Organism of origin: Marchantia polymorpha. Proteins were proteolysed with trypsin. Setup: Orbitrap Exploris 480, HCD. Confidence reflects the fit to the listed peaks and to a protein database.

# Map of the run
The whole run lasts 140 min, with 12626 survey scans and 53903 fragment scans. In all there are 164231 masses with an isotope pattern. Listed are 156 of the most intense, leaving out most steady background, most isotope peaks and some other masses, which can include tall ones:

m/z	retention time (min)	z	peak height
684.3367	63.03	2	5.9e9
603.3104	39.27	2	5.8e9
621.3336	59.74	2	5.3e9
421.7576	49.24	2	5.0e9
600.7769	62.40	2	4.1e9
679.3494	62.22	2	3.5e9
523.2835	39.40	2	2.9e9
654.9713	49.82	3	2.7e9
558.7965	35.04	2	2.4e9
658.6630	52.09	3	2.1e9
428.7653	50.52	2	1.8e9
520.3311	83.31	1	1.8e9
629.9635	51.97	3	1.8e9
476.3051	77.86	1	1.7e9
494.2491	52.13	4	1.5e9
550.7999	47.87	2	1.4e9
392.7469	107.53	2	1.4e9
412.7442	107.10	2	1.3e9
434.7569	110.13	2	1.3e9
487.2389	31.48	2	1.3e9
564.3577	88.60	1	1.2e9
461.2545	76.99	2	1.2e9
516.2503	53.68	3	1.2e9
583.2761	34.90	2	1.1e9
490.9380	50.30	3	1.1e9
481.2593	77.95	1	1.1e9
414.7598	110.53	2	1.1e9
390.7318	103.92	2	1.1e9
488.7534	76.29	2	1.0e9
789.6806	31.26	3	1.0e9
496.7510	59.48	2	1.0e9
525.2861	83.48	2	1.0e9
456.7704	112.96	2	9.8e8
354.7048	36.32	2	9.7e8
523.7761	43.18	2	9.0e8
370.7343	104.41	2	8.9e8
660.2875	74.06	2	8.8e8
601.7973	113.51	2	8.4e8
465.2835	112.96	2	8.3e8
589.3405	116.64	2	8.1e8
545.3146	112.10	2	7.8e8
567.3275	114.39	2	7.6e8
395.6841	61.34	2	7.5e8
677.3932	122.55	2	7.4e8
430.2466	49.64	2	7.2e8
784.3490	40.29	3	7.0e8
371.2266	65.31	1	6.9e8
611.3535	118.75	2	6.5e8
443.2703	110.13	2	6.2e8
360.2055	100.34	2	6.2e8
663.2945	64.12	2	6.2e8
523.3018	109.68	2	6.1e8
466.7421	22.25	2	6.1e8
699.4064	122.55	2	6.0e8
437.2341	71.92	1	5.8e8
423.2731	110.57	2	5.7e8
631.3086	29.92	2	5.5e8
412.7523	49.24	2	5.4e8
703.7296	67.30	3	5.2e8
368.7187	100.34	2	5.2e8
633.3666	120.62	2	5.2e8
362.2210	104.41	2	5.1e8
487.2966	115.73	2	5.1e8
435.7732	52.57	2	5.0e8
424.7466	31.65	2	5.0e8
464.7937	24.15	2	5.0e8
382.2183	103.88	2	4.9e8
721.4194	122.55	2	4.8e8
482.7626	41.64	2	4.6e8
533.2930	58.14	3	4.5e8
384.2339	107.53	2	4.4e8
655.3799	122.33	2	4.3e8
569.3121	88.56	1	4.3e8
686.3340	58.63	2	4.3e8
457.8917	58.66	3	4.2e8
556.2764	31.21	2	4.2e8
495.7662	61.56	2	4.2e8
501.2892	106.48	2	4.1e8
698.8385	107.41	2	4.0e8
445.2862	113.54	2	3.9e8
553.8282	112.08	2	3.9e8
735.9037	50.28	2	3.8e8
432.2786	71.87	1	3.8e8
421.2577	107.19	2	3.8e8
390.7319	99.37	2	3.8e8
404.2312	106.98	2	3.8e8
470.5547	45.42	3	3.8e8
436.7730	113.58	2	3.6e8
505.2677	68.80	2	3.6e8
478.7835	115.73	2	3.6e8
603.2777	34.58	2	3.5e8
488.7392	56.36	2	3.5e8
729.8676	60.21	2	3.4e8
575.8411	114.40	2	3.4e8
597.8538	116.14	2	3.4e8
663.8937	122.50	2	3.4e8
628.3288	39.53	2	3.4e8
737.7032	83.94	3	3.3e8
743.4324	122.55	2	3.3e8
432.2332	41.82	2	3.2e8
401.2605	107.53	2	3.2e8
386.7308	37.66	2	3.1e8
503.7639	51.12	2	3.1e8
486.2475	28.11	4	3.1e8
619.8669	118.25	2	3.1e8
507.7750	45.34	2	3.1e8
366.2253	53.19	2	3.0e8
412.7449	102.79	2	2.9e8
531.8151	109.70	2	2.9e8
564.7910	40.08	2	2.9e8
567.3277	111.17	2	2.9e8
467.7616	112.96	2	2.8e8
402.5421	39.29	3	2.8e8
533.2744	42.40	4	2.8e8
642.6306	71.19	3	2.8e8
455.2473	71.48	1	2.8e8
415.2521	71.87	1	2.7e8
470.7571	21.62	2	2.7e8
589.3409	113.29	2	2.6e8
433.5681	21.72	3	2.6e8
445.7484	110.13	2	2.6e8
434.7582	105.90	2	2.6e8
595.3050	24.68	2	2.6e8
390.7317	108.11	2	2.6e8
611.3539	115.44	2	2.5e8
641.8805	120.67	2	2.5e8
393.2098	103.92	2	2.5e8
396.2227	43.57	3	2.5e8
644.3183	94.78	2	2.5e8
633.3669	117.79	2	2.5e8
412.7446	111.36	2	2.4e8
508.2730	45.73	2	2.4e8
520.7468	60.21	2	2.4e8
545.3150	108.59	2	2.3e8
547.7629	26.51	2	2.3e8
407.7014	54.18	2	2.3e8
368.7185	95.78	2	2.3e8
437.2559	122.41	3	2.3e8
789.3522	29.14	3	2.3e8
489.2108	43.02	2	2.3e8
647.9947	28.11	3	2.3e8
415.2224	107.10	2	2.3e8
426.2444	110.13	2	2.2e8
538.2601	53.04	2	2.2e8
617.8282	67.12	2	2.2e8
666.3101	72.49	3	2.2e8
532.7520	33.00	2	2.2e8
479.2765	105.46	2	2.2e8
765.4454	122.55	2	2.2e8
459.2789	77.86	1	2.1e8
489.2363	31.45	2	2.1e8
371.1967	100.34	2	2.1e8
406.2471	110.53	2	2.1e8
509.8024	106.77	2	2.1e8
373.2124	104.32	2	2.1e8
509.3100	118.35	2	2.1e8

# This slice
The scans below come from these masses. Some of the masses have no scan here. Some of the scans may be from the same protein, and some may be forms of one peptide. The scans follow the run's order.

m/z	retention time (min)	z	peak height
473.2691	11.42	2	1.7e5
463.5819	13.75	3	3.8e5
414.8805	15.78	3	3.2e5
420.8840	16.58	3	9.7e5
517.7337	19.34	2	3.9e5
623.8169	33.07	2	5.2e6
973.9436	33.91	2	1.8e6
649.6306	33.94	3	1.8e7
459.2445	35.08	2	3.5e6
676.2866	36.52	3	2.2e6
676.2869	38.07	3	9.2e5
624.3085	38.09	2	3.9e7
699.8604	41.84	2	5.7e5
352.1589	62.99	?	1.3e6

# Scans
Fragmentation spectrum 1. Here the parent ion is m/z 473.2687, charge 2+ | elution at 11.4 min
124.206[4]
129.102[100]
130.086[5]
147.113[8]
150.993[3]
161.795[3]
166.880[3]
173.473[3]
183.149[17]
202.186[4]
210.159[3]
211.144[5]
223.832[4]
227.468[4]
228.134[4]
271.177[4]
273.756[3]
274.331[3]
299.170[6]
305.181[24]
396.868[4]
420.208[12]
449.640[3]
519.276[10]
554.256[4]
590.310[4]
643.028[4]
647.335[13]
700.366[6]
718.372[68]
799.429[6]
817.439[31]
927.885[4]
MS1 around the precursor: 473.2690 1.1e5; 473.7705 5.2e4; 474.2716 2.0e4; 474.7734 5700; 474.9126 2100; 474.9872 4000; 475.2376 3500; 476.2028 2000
Suggested sequence: KVAGAVN[Deamidated]GTK
ID confidence: 0.99
What each peak is:
124.206[4] ?
129.102[100] y1-H2O
130.086[5] y1-NH3
147.113[8] y1
150.993[3] ?
161.795[3] ?
166.880[3] ?
173.473[3] ?
183.149[17] ?
202.186[4] ?
210.159[3] b2-H2O
211.144[5] b2-NH3
223.832[4] ?
227.468[4] ?
228.134[4] int(VAG)
271.177[4] ?
273.756[3] ?
274.331[3] ?
299.170[6] int(VAGA)
305.181[24] y3
396.868[4] ?
420.208[12] y4
449.640[3] ?
519.276[10] y5
554.256[4] ?
590.310[4] y6
643.028[4] ?
647.335[13] y7
700.366[6] y8-H2O
718.372[68] y8
799.429[6] b9
817.439[31] y9
927.885[4] ?

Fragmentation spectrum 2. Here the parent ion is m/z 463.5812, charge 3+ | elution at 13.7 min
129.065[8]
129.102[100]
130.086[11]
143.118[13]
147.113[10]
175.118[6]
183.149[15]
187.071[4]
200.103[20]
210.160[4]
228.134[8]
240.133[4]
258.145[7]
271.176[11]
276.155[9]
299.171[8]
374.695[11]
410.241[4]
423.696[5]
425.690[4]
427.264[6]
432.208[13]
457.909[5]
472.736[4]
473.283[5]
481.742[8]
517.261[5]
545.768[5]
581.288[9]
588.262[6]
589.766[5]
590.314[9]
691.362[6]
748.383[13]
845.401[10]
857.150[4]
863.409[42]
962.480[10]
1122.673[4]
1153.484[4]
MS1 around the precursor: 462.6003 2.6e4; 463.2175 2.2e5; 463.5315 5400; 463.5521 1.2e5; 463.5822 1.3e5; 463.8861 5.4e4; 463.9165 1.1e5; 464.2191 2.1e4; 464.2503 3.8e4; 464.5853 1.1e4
Relative to scan 1, the neutral mass is about 443.20 Da heavier. The peaks in common include scan 1's y1. Shifted by that mass: scan 1's y3 to 748.383 (y7 here), y4 to 863.409 (y8 here), y5 to 962.480 (y9 here).
Suggested sequence: KVAGAVN[Deamidated]GTKGEEK
ID confidence: 0.99
What each peak is:
129.065[8] int(AG)
129.102[100] y1-H2O
130.086[11] y1-NH3
143.118[13] ?
147.113[10] y1
175.118[6] ?
183.149[15] ?
187.071[4] int(GE)
200.103[20] int(AGA)
210.160[4] b2-H2O
228.134[8] int(VAG)
240.133[4] ?
258.145[7] y2-H2O
271.176[11] ?
276.155[9] y2
299.171[8] int(VAGA)
374.695[11] y7^2
410.241[4] b5-NH3
423.696[5] y8-NH3^2
425.690[4] ?
427.264[6] b5
432.208[13] y8^2
457.909[5] precursor-NH3^3
472.736[4] y9-H2O^2
473.283[5] ?
481.742[8] y9^2
517.261[5] y10^2
545.768[5] y11^2
581.288[9] y12^2
588.262[6] ?
589.766[5] ?
590.314[9] y5
691.362[6] y6
748.383[13] y7
845.401[10] y8-H2O
857.150[4] ?
863.409[42] y8
962.480[10] y9
1122.673[4] ?
1153.484[4] ?

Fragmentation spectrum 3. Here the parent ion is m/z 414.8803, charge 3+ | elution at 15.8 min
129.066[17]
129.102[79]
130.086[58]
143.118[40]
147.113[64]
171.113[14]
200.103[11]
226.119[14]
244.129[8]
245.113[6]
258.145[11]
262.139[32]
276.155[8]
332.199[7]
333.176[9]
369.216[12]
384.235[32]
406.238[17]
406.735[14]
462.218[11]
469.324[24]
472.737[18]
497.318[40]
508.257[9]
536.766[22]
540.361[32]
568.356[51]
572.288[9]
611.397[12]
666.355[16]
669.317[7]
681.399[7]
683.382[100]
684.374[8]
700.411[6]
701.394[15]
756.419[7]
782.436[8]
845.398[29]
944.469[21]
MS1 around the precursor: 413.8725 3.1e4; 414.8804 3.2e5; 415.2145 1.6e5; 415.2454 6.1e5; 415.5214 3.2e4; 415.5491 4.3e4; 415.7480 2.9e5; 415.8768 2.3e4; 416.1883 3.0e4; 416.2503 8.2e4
Suggested sequence: VAGAVN[Ammonia-loss]GTKGEEK
ID confidence: 0.70
Could also be: none of these 0.30
What each peak is:
129.066[17] ?
129.102[79] y1-H2O
130.086[58] y1-NH3
143.118[40] a2
147.113[64] y1
171.113[14] b2
200.103[11] int(AGA)
226.119[14] ?
244.129[8] ?
245.113[6] ?
258.145[11] y2-H2O
262.139[32] ?
276.155[8] y2
332.199[7] ?
333.176[9] ?
369.216[12] ?
384.235[32] ?
406.238[17] ?
406.735[14] ?
462.218[11] y4
469.324[24] ?
472.737[18] y9^2
497.318[40] ?
508.257[9] y10^2
536.766[22] y11^2
540.361[32] ?
568.356[51] ?
572.288[9] y12^2
611.397[12] ?
666.355[16] ?
669.317[7] ?
681.399[7] ?
683.382[100] ?
684.374[8] ?
700.411[6] ?
701.394[15] ?
756.419[7] ?
782.436[8] ?
845.398[29] y8
944.469[21] y9

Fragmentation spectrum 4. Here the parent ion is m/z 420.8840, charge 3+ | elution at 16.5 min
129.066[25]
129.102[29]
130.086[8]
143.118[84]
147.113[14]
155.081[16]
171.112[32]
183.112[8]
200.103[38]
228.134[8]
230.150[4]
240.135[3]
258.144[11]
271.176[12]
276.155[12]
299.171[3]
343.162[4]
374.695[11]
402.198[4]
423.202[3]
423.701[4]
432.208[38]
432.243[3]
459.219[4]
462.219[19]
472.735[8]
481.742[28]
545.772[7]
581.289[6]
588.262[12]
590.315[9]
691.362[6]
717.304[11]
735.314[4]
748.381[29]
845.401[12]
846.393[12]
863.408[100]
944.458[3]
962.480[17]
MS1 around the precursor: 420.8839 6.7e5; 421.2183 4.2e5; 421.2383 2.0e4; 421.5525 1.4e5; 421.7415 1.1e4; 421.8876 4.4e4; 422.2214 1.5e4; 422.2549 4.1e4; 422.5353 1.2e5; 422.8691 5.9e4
Against scan 2, this peptide measures about 128.09 Da lighter. Recurring here: scan 2's y7, y7^2, y8, y8^2, y9, y9^2, y11^2 and y12^2. Moved by the same mass: scan 2's b5 to 299.171 (b4 here).
Suggested sequence: VAGAVN[Deamidated]GTKGEEK
ID confidence: 0.99
What each peak is:
129.066[25] int(AG)
129.102[29] y1-H2O
130.086[8] y1-NH3
143.118[84] a2
147.113[14] y1
155.081[16] ?
171.112[32] b2
183.112[8] ?
200.103[38] int(AGA)
228.134[8] b3
230.150[4] int(TK)
240.135[3] ?
258.144[11] y2-H2O
271.176[12] a4
276.155[12] y2
299.171[3] b4
343.162[4] int(GAVN[Deamidated])
374.695[11] y7^2
402.198[4] int(N[Deamidated]GTK)
423.202[3] y8-H2O^2
423.701[4] ?
432.208[38] y8^2
432.243[3] ?
459.219[4] ?
462.219[19] y4
472.735[8] y9-H2O^2
481.742[28] y9^2
545.772[7] y11^2
581.289[6] y12^2
588.262[12] ?
590.315[9] y5
691.362[6] y6
717.304[11] ?
735.314[4] ?
748.381[29] y7
845.401[12] y8-H2O
846.393[12] ?
863.408[100] y8
944.458[3] y9-H2O
962.480[17] y9

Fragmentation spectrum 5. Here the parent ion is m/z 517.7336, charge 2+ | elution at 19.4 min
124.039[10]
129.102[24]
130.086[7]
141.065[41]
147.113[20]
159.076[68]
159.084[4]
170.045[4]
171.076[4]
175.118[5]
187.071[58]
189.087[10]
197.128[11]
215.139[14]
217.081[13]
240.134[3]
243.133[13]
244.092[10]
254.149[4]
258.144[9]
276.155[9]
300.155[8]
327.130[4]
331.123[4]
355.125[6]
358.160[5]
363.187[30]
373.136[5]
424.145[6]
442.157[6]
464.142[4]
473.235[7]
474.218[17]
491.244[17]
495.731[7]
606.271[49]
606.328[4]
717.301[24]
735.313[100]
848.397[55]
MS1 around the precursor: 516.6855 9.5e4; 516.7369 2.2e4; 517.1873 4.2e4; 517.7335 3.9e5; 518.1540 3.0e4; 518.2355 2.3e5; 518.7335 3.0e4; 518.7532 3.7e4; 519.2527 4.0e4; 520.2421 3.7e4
Suggested sequence: GEIEDQSEK
ID confidence: 0.99
What each peak is:
124.039[10] ?
129.102[24] y1-H2O
130.086[7] y1-NH3
141.065[41] ?
147.113[20] y1
159.076[68] a2
159.084[4] ?
170.045[4] ?
171.076[4] ?
175.118[5] ?
187.071[58] b2
189.087[10] int(SE-CO)
197.128[11] ?
215.139[14] int(EI-CO)
217.081[13] int(SE)
240.134[3] ?
243.133[13] int(EI)
244.092[10] int(DQ)
254.149[4] ?
258.144[9] y2-H2O
276.155[9] y2
300.155[8] b3
327.130[4] ?
331.123[4] int(DQS)
355.125[6] int(EDQ-H2O)
358.160[5] int(IED)
363.187[30] y3
373.136[5] int(EDQ)
424.145[6] ?
442.157[6] ?
464.142[4] ?
473.235[7] y4-H2O
474.218[17] y4-NH3
491.244[17] y4
495.731[7] ?
606.271[49] y5
606.328[4] ?
717.301[24] y6-H2O
735.313[100] y6
848.397[55] y7

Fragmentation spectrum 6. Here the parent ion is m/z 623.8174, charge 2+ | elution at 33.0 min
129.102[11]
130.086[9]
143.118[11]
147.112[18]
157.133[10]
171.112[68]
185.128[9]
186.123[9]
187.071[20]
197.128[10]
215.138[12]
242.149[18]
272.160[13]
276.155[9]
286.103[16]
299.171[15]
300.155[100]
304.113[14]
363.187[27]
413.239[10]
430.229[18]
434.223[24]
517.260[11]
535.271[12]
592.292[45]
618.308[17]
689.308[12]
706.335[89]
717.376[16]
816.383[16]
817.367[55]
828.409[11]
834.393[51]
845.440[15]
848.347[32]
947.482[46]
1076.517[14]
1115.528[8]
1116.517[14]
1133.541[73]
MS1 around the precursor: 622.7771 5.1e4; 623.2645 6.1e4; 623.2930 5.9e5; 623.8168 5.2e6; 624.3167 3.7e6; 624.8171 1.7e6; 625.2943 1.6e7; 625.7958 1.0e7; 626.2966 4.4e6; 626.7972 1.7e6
Suggested sequence: IGELQNGTASEK
ID confidence: 0.99
What each peak is:
129.102[11] y1-H2O
130.086[9] y1-NH3
143.118[11] a2
147.112[18] y1
157.133[10] ?
171.112[68] b2
185.128[9] ?
186.123[9] ?
187.071[20] int(GE)
197.128[10] ?
215.138[12] ?
242.149[18] int(LQ)
272.160[13] a3
276.155[9] y2
286.103[16] ?
299.171[15] ?
300.155[100] b3
304.113[14] ?
363.187[27] y3
413.239[10] b4
430.229[18] ?
434.223[24] y4
517.260[11] y5-H2O
535.271[12] y5
592.292[45] y6
618.308[17] ?
689.308[12] y7-NH3
706.335[89] y7
717.376[16] ?
816.383[16] y8-H2O
817.367[55] y8-NH3
828.409[11] ?
834.393[51] y8
845.440[15] ?
848.347[32] ?
947.482[46] y9
1076.517[14] y10
1115.528[8] y11-H2O
1116.517[14] y11-NH3
1133.541[73] y11
Apparently also in the isolation window: SSEVQVTSPADK (2+, m/z 624.31): 304.113 b3, 430.229 y4, 618.308 y6, 717.376 y7, 845.440 y8

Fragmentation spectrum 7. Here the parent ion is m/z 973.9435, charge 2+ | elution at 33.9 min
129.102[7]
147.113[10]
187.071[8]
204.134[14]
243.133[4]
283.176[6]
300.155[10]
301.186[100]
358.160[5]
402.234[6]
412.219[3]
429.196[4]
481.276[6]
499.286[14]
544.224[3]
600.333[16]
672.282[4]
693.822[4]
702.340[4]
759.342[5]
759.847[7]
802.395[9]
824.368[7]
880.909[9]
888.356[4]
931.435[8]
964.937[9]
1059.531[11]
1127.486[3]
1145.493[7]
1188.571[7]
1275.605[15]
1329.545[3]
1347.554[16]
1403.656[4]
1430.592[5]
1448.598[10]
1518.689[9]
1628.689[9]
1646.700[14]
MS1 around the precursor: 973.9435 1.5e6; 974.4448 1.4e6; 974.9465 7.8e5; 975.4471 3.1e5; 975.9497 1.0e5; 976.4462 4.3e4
Relative to scan 5, this peptide measures about 912.42 Da heavier. Recurring here: that scan's b2, b3 and y1. Moved by the same mass: scan 5's y2 to 1188.571 (y11 here), y3 to 1275.605 (y12 here), y4 to 1403.656 (y13 here), y5 to 1518.689 (y14 here).
Suggested sequence: GEIEDQSEKESDTPTPGK
ID confidence: 0.99
What each peak is:
129.102[7] y1-H2O
147.113[10] y1
187.071[8] b2
204.134[14] y2
243.133[4] int(EI)
283.176[6] y3-H2O
300.155[10] b3
301.186[100] y3
358.160[5] int(IED)
402.234[6] y4
412.219[3] ?
429.196[4] b4
481.276[6] y5-H2O
499.286[14] y5
544.224[3] b5
600.333[16] y6
672.282[4] b6
693.822[4] y13-NH3^2
702.340[4] y13^2
759.342[5] ?
759.847[7] y14^2
802.395[9] y8
824.368[7] y15^2
880.909[9] y16^2
888.356[4] b8
931.435[8] y9
964.937[9] precursor-H2O^2
1059.531[11] y10
1127.486[3] b10-H2O
1145.493[7] b10
1188.571[7] y11
1275.605[15] y12
1329.545[3] b12-H2O
1347.554[16] b12
1403.656[4] y13
1430.592[5] b13-H2O
1448.598[10] b13
1518.689[9] y14
1628.689[9] b15-H2O
1646.700[14] b15

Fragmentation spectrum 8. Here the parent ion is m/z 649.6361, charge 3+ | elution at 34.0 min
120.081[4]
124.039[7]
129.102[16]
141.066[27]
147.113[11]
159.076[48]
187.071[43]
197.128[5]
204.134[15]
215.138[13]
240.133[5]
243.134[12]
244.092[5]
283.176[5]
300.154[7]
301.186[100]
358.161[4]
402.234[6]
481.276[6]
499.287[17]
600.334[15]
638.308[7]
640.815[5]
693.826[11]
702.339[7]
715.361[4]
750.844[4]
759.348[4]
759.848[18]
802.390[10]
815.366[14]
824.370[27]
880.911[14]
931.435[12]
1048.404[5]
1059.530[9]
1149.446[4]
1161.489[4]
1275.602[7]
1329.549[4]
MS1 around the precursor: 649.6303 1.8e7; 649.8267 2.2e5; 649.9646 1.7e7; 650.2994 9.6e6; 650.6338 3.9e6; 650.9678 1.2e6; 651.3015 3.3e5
Same neutral mass as scan 7, in a different charge state and at about the same time. Recurring here: that scan's y8, y9, y10, y12, y13^2, y14^2, y15^2 and y16^2.
Suggested sequence: GEIEDQSEKESDTPTPGK
ID confidence: 0.90
What each peak is:
120.081[4] ?
124.039[7] ?
129.102[16] y1-H2O
141.066[27] ?
147.113[11] y1
159.076[48] a2
187.071[43] b2
197.128[5] ?
204.134[15] y2
215.138[13] int(EI-CO)
240.133[5] ?
243.134[12] int(EI)
244.092[5] int(DQ)
283.176[5] y3-H2O
300.154[7] b3
301.186[100] y3
358.161[4] int(IED)
402.234[6] y4
481.276[6] y5-H2O
499.287[17] y5
600.334[15] y6
638.308[7] y12^2
640.815[5] ?
693.826[11] y13-NH3^2
702.339[7] y13^2
715.361[4] y7
750.844[4] y14-H2O^2
759.348[4] ?
759.848[18] y14^2
802.390[10] y8
815.366[14] y15-H2O^2
824.370[27] y15^2
880.911[14] y16^2
931.435[12] y9
1048.404[5] ?
1059.530[9] y10
1149.446[4] ?
1161.489[4] ?
1275.602[7] y12
1329.549[4] b12-H2O

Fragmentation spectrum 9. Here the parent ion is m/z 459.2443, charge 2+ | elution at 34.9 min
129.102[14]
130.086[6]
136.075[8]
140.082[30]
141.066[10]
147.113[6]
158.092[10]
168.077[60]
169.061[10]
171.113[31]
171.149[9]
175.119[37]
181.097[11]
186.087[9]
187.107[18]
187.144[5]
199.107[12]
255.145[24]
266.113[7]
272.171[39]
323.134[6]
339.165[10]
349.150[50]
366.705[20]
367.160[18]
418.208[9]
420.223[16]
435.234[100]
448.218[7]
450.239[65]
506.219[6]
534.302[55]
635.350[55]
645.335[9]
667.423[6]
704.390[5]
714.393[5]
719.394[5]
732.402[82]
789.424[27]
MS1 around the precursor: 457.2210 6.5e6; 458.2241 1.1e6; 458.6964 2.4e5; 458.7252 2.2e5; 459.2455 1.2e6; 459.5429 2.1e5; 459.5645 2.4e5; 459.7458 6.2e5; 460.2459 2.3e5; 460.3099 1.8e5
Suggested sequence: QGPTVYPR
ID confidence: 0.99
What each peak is:
129.102[14] ?
130.086[6] ?
136.075[8] imm. Y
140.082[30] ?
141.066[10] ?
147.113[6] ?
158.092[10] a2
168.077[60] b2-H2O
169.061[10] b2-NH3
171.113[31] int(PT-CO)
171.149[9] ?
175.119[37] y1
181.097[11] int(PT-H2O)
186.087[9] b2
187.107[18] ?
187.144[5] ?
199.107[12] int(PT)
255.145[24] a3
266.113[7] b3-NH3
272.171[39] y2
323.134[6] ?
339.165[10] ?
349.150[50] ?
366.705[20] y6^2
367.160[18] b4-NH3
418.208[9] y3-NH3
420.223[16] ?
435.234[100] y3
448.218[7] ?
450.239[65] precursor-H2O^2
506.219[6] ?
534.302[55] y4
635.350[55] y5
645.335[9] ?
667.423[6] ?
704.390[5] ?
714.393[5] y6-H2O
719.394[5] ?
732.402[82] y6
789.424[27] y7

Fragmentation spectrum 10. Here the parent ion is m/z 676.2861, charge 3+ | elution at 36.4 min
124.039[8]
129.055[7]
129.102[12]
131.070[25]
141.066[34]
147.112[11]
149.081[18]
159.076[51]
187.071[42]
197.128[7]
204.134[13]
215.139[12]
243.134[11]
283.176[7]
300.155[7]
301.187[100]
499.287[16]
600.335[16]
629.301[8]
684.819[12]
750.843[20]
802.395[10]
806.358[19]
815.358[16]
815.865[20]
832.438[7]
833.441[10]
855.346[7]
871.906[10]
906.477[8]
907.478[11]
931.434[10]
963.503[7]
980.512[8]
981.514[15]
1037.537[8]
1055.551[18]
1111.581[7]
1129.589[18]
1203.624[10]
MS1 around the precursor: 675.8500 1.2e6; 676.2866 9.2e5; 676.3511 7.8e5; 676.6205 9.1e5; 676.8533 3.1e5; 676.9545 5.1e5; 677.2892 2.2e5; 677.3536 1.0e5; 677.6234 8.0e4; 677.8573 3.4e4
Against scan 8, the neutral mass is about 79.95 Da heavier. Shared peaks include that scan's b3, y1, y2, y3, y5, y6, y8 and y9.
Suggested sequence: GEIEDQS[Phospho]EKESDTPTPGK
ID confidence: 0.95
What each peak is:
124.039[8] ?
129.055[7] ?
129.102[12] y1-H2O
131.070[25] ?
141.066[34] ?
147.112[11] y1
149.081[18] ?
159.076[51] a2
187.071[42] b2
197.128[7] ?
204.134[13] y2
215.139[12] int(EI-CO)
243.134[11] int(EI)
283.176[7] y3-H2O
300.155[7] b3
301.187[100] y3
499.287[16] y5
600.335[16] y6
629.301[8] y12-H3PO4^2
684.819[12] ?
750.843[20] y14-H3PO4^2
802.395[10] y8
806.358[19] ?
815.358[16] y15-H3PO4^2
815.865[20] y15-H3PO4^2 M+1
832.438[7] ?
833.441[10] ?
855.346[7] y15-H2O^2
871.906[10] y16-H3PO4^2
906.477[8] ?
907.478[11] ?
931.434[10] y9
963.503[7] ?
980.512[8] ?
981.514[15] ?
1037.537[8] ?
1055.551[18] ?
1111.581[7] ?
1129.589[18] ?
1203.624[10] ?

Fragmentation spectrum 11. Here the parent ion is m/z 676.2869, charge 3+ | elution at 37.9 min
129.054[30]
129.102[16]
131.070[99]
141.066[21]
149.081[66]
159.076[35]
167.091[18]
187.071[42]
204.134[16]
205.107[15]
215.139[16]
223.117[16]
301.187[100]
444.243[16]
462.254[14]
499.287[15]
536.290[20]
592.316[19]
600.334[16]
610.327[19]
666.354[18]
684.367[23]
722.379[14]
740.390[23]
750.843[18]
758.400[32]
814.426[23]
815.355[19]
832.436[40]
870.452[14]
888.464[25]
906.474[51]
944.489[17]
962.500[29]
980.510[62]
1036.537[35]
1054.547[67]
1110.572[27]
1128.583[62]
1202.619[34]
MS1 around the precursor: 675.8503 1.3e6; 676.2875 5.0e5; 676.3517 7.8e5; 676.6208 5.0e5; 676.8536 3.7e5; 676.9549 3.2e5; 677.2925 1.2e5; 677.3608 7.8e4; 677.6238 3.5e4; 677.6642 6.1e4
The same precursor as scan 10, but 2 min later. A modification may sit on another residue here, which would move the fragments between the two sites. Shared peaks include scan 10's b2, y2, y3, y5 and y6.
Suggested sequence: GEIEDQSEKES[Phospho]DTPTPGK
ID confidence: 0.70
Could also be: GEIEDQS[Phospho]EKESDTPTPGK 0.10; none of these 0.20
Same sequence; the site is what is uncertain.
What each peak is, taking the likeliest candidate:
129.054[30] ?
129.102[16] y1-H2O
131.070[99] ?
141.066[21] ?
149.081[66] ?
159.076[35] a2
167.091[18] ?
187.071[42] b2
204.134[16] y2
205.107[15] ?
215.139[16] ?
223.117[16] ?
301.187[100] y3
444.243[16] ?
462.254[14] ?
499.287[15] y5
536.290[20] ?
592.316[19] ?
600.334[16] y6
610.327[19] ?
666.354[18] ?
684.367[23] ?
722.379[14] ?
740.390[23] ?
750.843[18] y14-H3PO4^2
758.400[32] ?
814.426[23] ?
815.355[19] ?
832.436[40] ?
870.452[14] ?
888.464[25] ?
906.474[51] ?
944.489[17] ?
962.500[29] ?
980.510[62] ?
1036.537[35] ?
1054.547[67] ?
1110.572[27] ?
1128.583[62] ?
1202.619[34] ?

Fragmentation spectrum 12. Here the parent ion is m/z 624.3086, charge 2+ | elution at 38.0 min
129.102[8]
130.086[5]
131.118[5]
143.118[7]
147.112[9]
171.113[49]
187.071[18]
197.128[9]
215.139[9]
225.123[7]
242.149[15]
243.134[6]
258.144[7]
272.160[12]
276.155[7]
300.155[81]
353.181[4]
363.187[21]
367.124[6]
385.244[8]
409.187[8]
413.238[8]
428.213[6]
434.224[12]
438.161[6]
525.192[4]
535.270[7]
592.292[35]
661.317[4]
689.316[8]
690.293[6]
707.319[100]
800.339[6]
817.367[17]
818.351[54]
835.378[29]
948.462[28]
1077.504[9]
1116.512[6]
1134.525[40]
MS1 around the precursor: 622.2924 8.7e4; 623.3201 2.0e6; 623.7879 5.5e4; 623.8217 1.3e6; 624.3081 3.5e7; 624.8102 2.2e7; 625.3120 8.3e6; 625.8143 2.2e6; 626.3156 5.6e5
Relative to scan 6, the neutral mass is about 0.98 Da heavier. Recurring here: that scan's b3, b4, y1, y2, y3, y4, y5 and y6. Moved by the same mass: scan 6's y7 to 707.319, y8 to 835.378, y9 to 948.462, y10 to 1077.504, y11 to 1134.525.
Suggested sequence: IGELQN[Deamidated]GTASEK
ID confidence: 0.99
What each peak is:
129.102[8] y1-H2O
130.086[5] y1-NH3
131.118[5] ?
143.118[7] a2
147.112[9] y1
171.113[49] b2
187.071[18] int(GE)
197.128[9] ?
215.139[9] int(EL-CO)
225.123[7] int(EL-H2O)
242.149[15] int(LQ)
243.134[6] int(EL)
258.144[7] y2-H2O
272.160[12] a3
276.155[7] y2
300.155[81] b3
353.181[4] ?
363.187[21] y3
367.124[6] ?
385.244[8] a4
409.187[8] y8-H2O^2
413.238[8] b4
428.213[6] int(GELQ)
434.224[12] y4
438.161[6] ?
525.192[4] ?
535.270[7] y5
592.292[35] y6
661.317[4] ?
689.316[8] ?
690.293[6] y7-NH3
707.319[100] y7
800.339[6] ?
817.367[17] y8-H2O
818.351[54] y8-NH3
835.378[29] y8
948.462[28] y9
1077.504[9] y10
1116.512[6] y11-H2O
1134.525[40] y11

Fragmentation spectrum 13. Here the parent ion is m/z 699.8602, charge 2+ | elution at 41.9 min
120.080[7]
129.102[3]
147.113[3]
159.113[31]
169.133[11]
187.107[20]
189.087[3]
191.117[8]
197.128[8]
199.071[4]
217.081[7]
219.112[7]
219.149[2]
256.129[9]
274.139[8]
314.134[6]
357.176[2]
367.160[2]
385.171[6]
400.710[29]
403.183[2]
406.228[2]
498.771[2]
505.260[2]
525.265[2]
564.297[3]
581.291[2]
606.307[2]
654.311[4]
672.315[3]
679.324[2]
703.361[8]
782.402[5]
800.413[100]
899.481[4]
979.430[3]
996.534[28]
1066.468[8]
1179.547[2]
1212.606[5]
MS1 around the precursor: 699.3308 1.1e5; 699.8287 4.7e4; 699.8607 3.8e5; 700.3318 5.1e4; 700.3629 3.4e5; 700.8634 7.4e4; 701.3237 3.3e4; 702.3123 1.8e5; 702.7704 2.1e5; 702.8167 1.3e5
Suggested sequence: SVSEPVPPTGATEK
ID confidence: 0.99
What each peak is:
120.080[7] ?
129.102[3] y1-H2O
147.113[3] y1
159.113[31] a2
169.133[11] int(PV-CO)
187.107[20] b2
189.087[3] int(SE-CO)
191.117[8] ?
197.128[8] int(PV)
199.071[4] int(SE-H2O)
217.081[7] int(SE)
219.112[7] ?
219.149[2] ?
256.129[9] b3-H2O
274.139[8] b3
314.134[6] int(SEP)
357.176[2] ?
367.160[2] ?
385.171[6] b4-H2O
400.710[29] y8^2
403.183[2] b4
406.228[2] ?
498.771[2] y10^2
505.260[2] y5
525.265[2] int(PPTGAT)
564.297[3] ?
581.291[2] b6-H2O
606.307[2] y6
654.311[4] ?
672.315[3] ?
679.324[2] ?
703.361[8] y7
782.402[5] y8-H2O
800.413[100] y8
899.481[4] y9
979.430[3] ?
996.534[28] y10
1066.468[8] ?
1179.547[2] ?
1212.606[5] y12

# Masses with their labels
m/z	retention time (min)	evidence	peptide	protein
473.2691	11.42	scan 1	KVAGAVN[Deamidated]GTK	3'-phosphate/5'-hydroxy nucleic acid ligase (A0A176WT43)
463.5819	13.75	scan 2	KVAGAVN[Deamidated]GTKGEEK	3'-phosphate/5'-hydroxy nucleic acid ligase (A0A176WT43)
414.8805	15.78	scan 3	VAGAVN[Ammonia-loss]GTKGEEK (uncertain)	3'-phosphate/5'-hydroxy nucleic acid ligase (A0A176WT43), if the peptide is right
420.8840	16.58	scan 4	VAGAVN[Deamidated]GTKGEEK	3'-phosphate/5'-hydroxy nucleic acid ligase (A0A176WT43)
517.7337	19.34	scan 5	GEIEDQSEK	3'-phosphate/5'-hydroxy nucleic acid ligase (A0A176WT43)
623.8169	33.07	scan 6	IGELQNGTASEK	3'-phosphate/5'-hydroxy nucleic acid ligase (A0A176WT43)
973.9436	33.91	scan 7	GEIEDQSEKESDTPTPGK	3'-phosphate/5'-hydroxy nucleic acid ligase (A0A176WT43)
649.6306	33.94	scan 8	GEIEDQSEKESDTPTPGK	3'-phosphate/5'-hydroxy nucleic acid ligase (A0A176WT43)
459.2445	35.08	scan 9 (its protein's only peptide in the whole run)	QGPTVYPR	50S ribosomal protein 6, chloroplastic (A0AAF6BC92) (rests on one peptide)
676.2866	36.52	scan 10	GEIEDQS[Phospho]EKESDTPTPGK	3'-phosphate/5'-hydroxy nucleic acid ligase (A0A176WT43)
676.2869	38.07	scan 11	GEIEDQSEKES[Phospho]DTPTPGK (site uncertain)	3'-phosphate/5'-hydroxy nucleic acid ligase (A0A176WT43)
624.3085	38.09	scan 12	IGELQN[Deamidated]GTASEK	3'-phosphate/5'-hydroxy nucleic acid ligase (A0A176WT43)
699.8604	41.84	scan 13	SVSEPVPPTGATEK	arginine--tRNA ligase (A0A176W4C6)
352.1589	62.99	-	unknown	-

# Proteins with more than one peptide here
- Scans 1, 2, 4, 5, 6, 7, 8, 10, 11 and 12: 6 peptides of 3'-phosphate/5'-hydroxy nucleic acid ligase (AXG93_93s1330, A0A176WT43). These scans cover residues 719-730, 739-752 and 765-782 of its 1488 residues. Scan 3 may belong here too.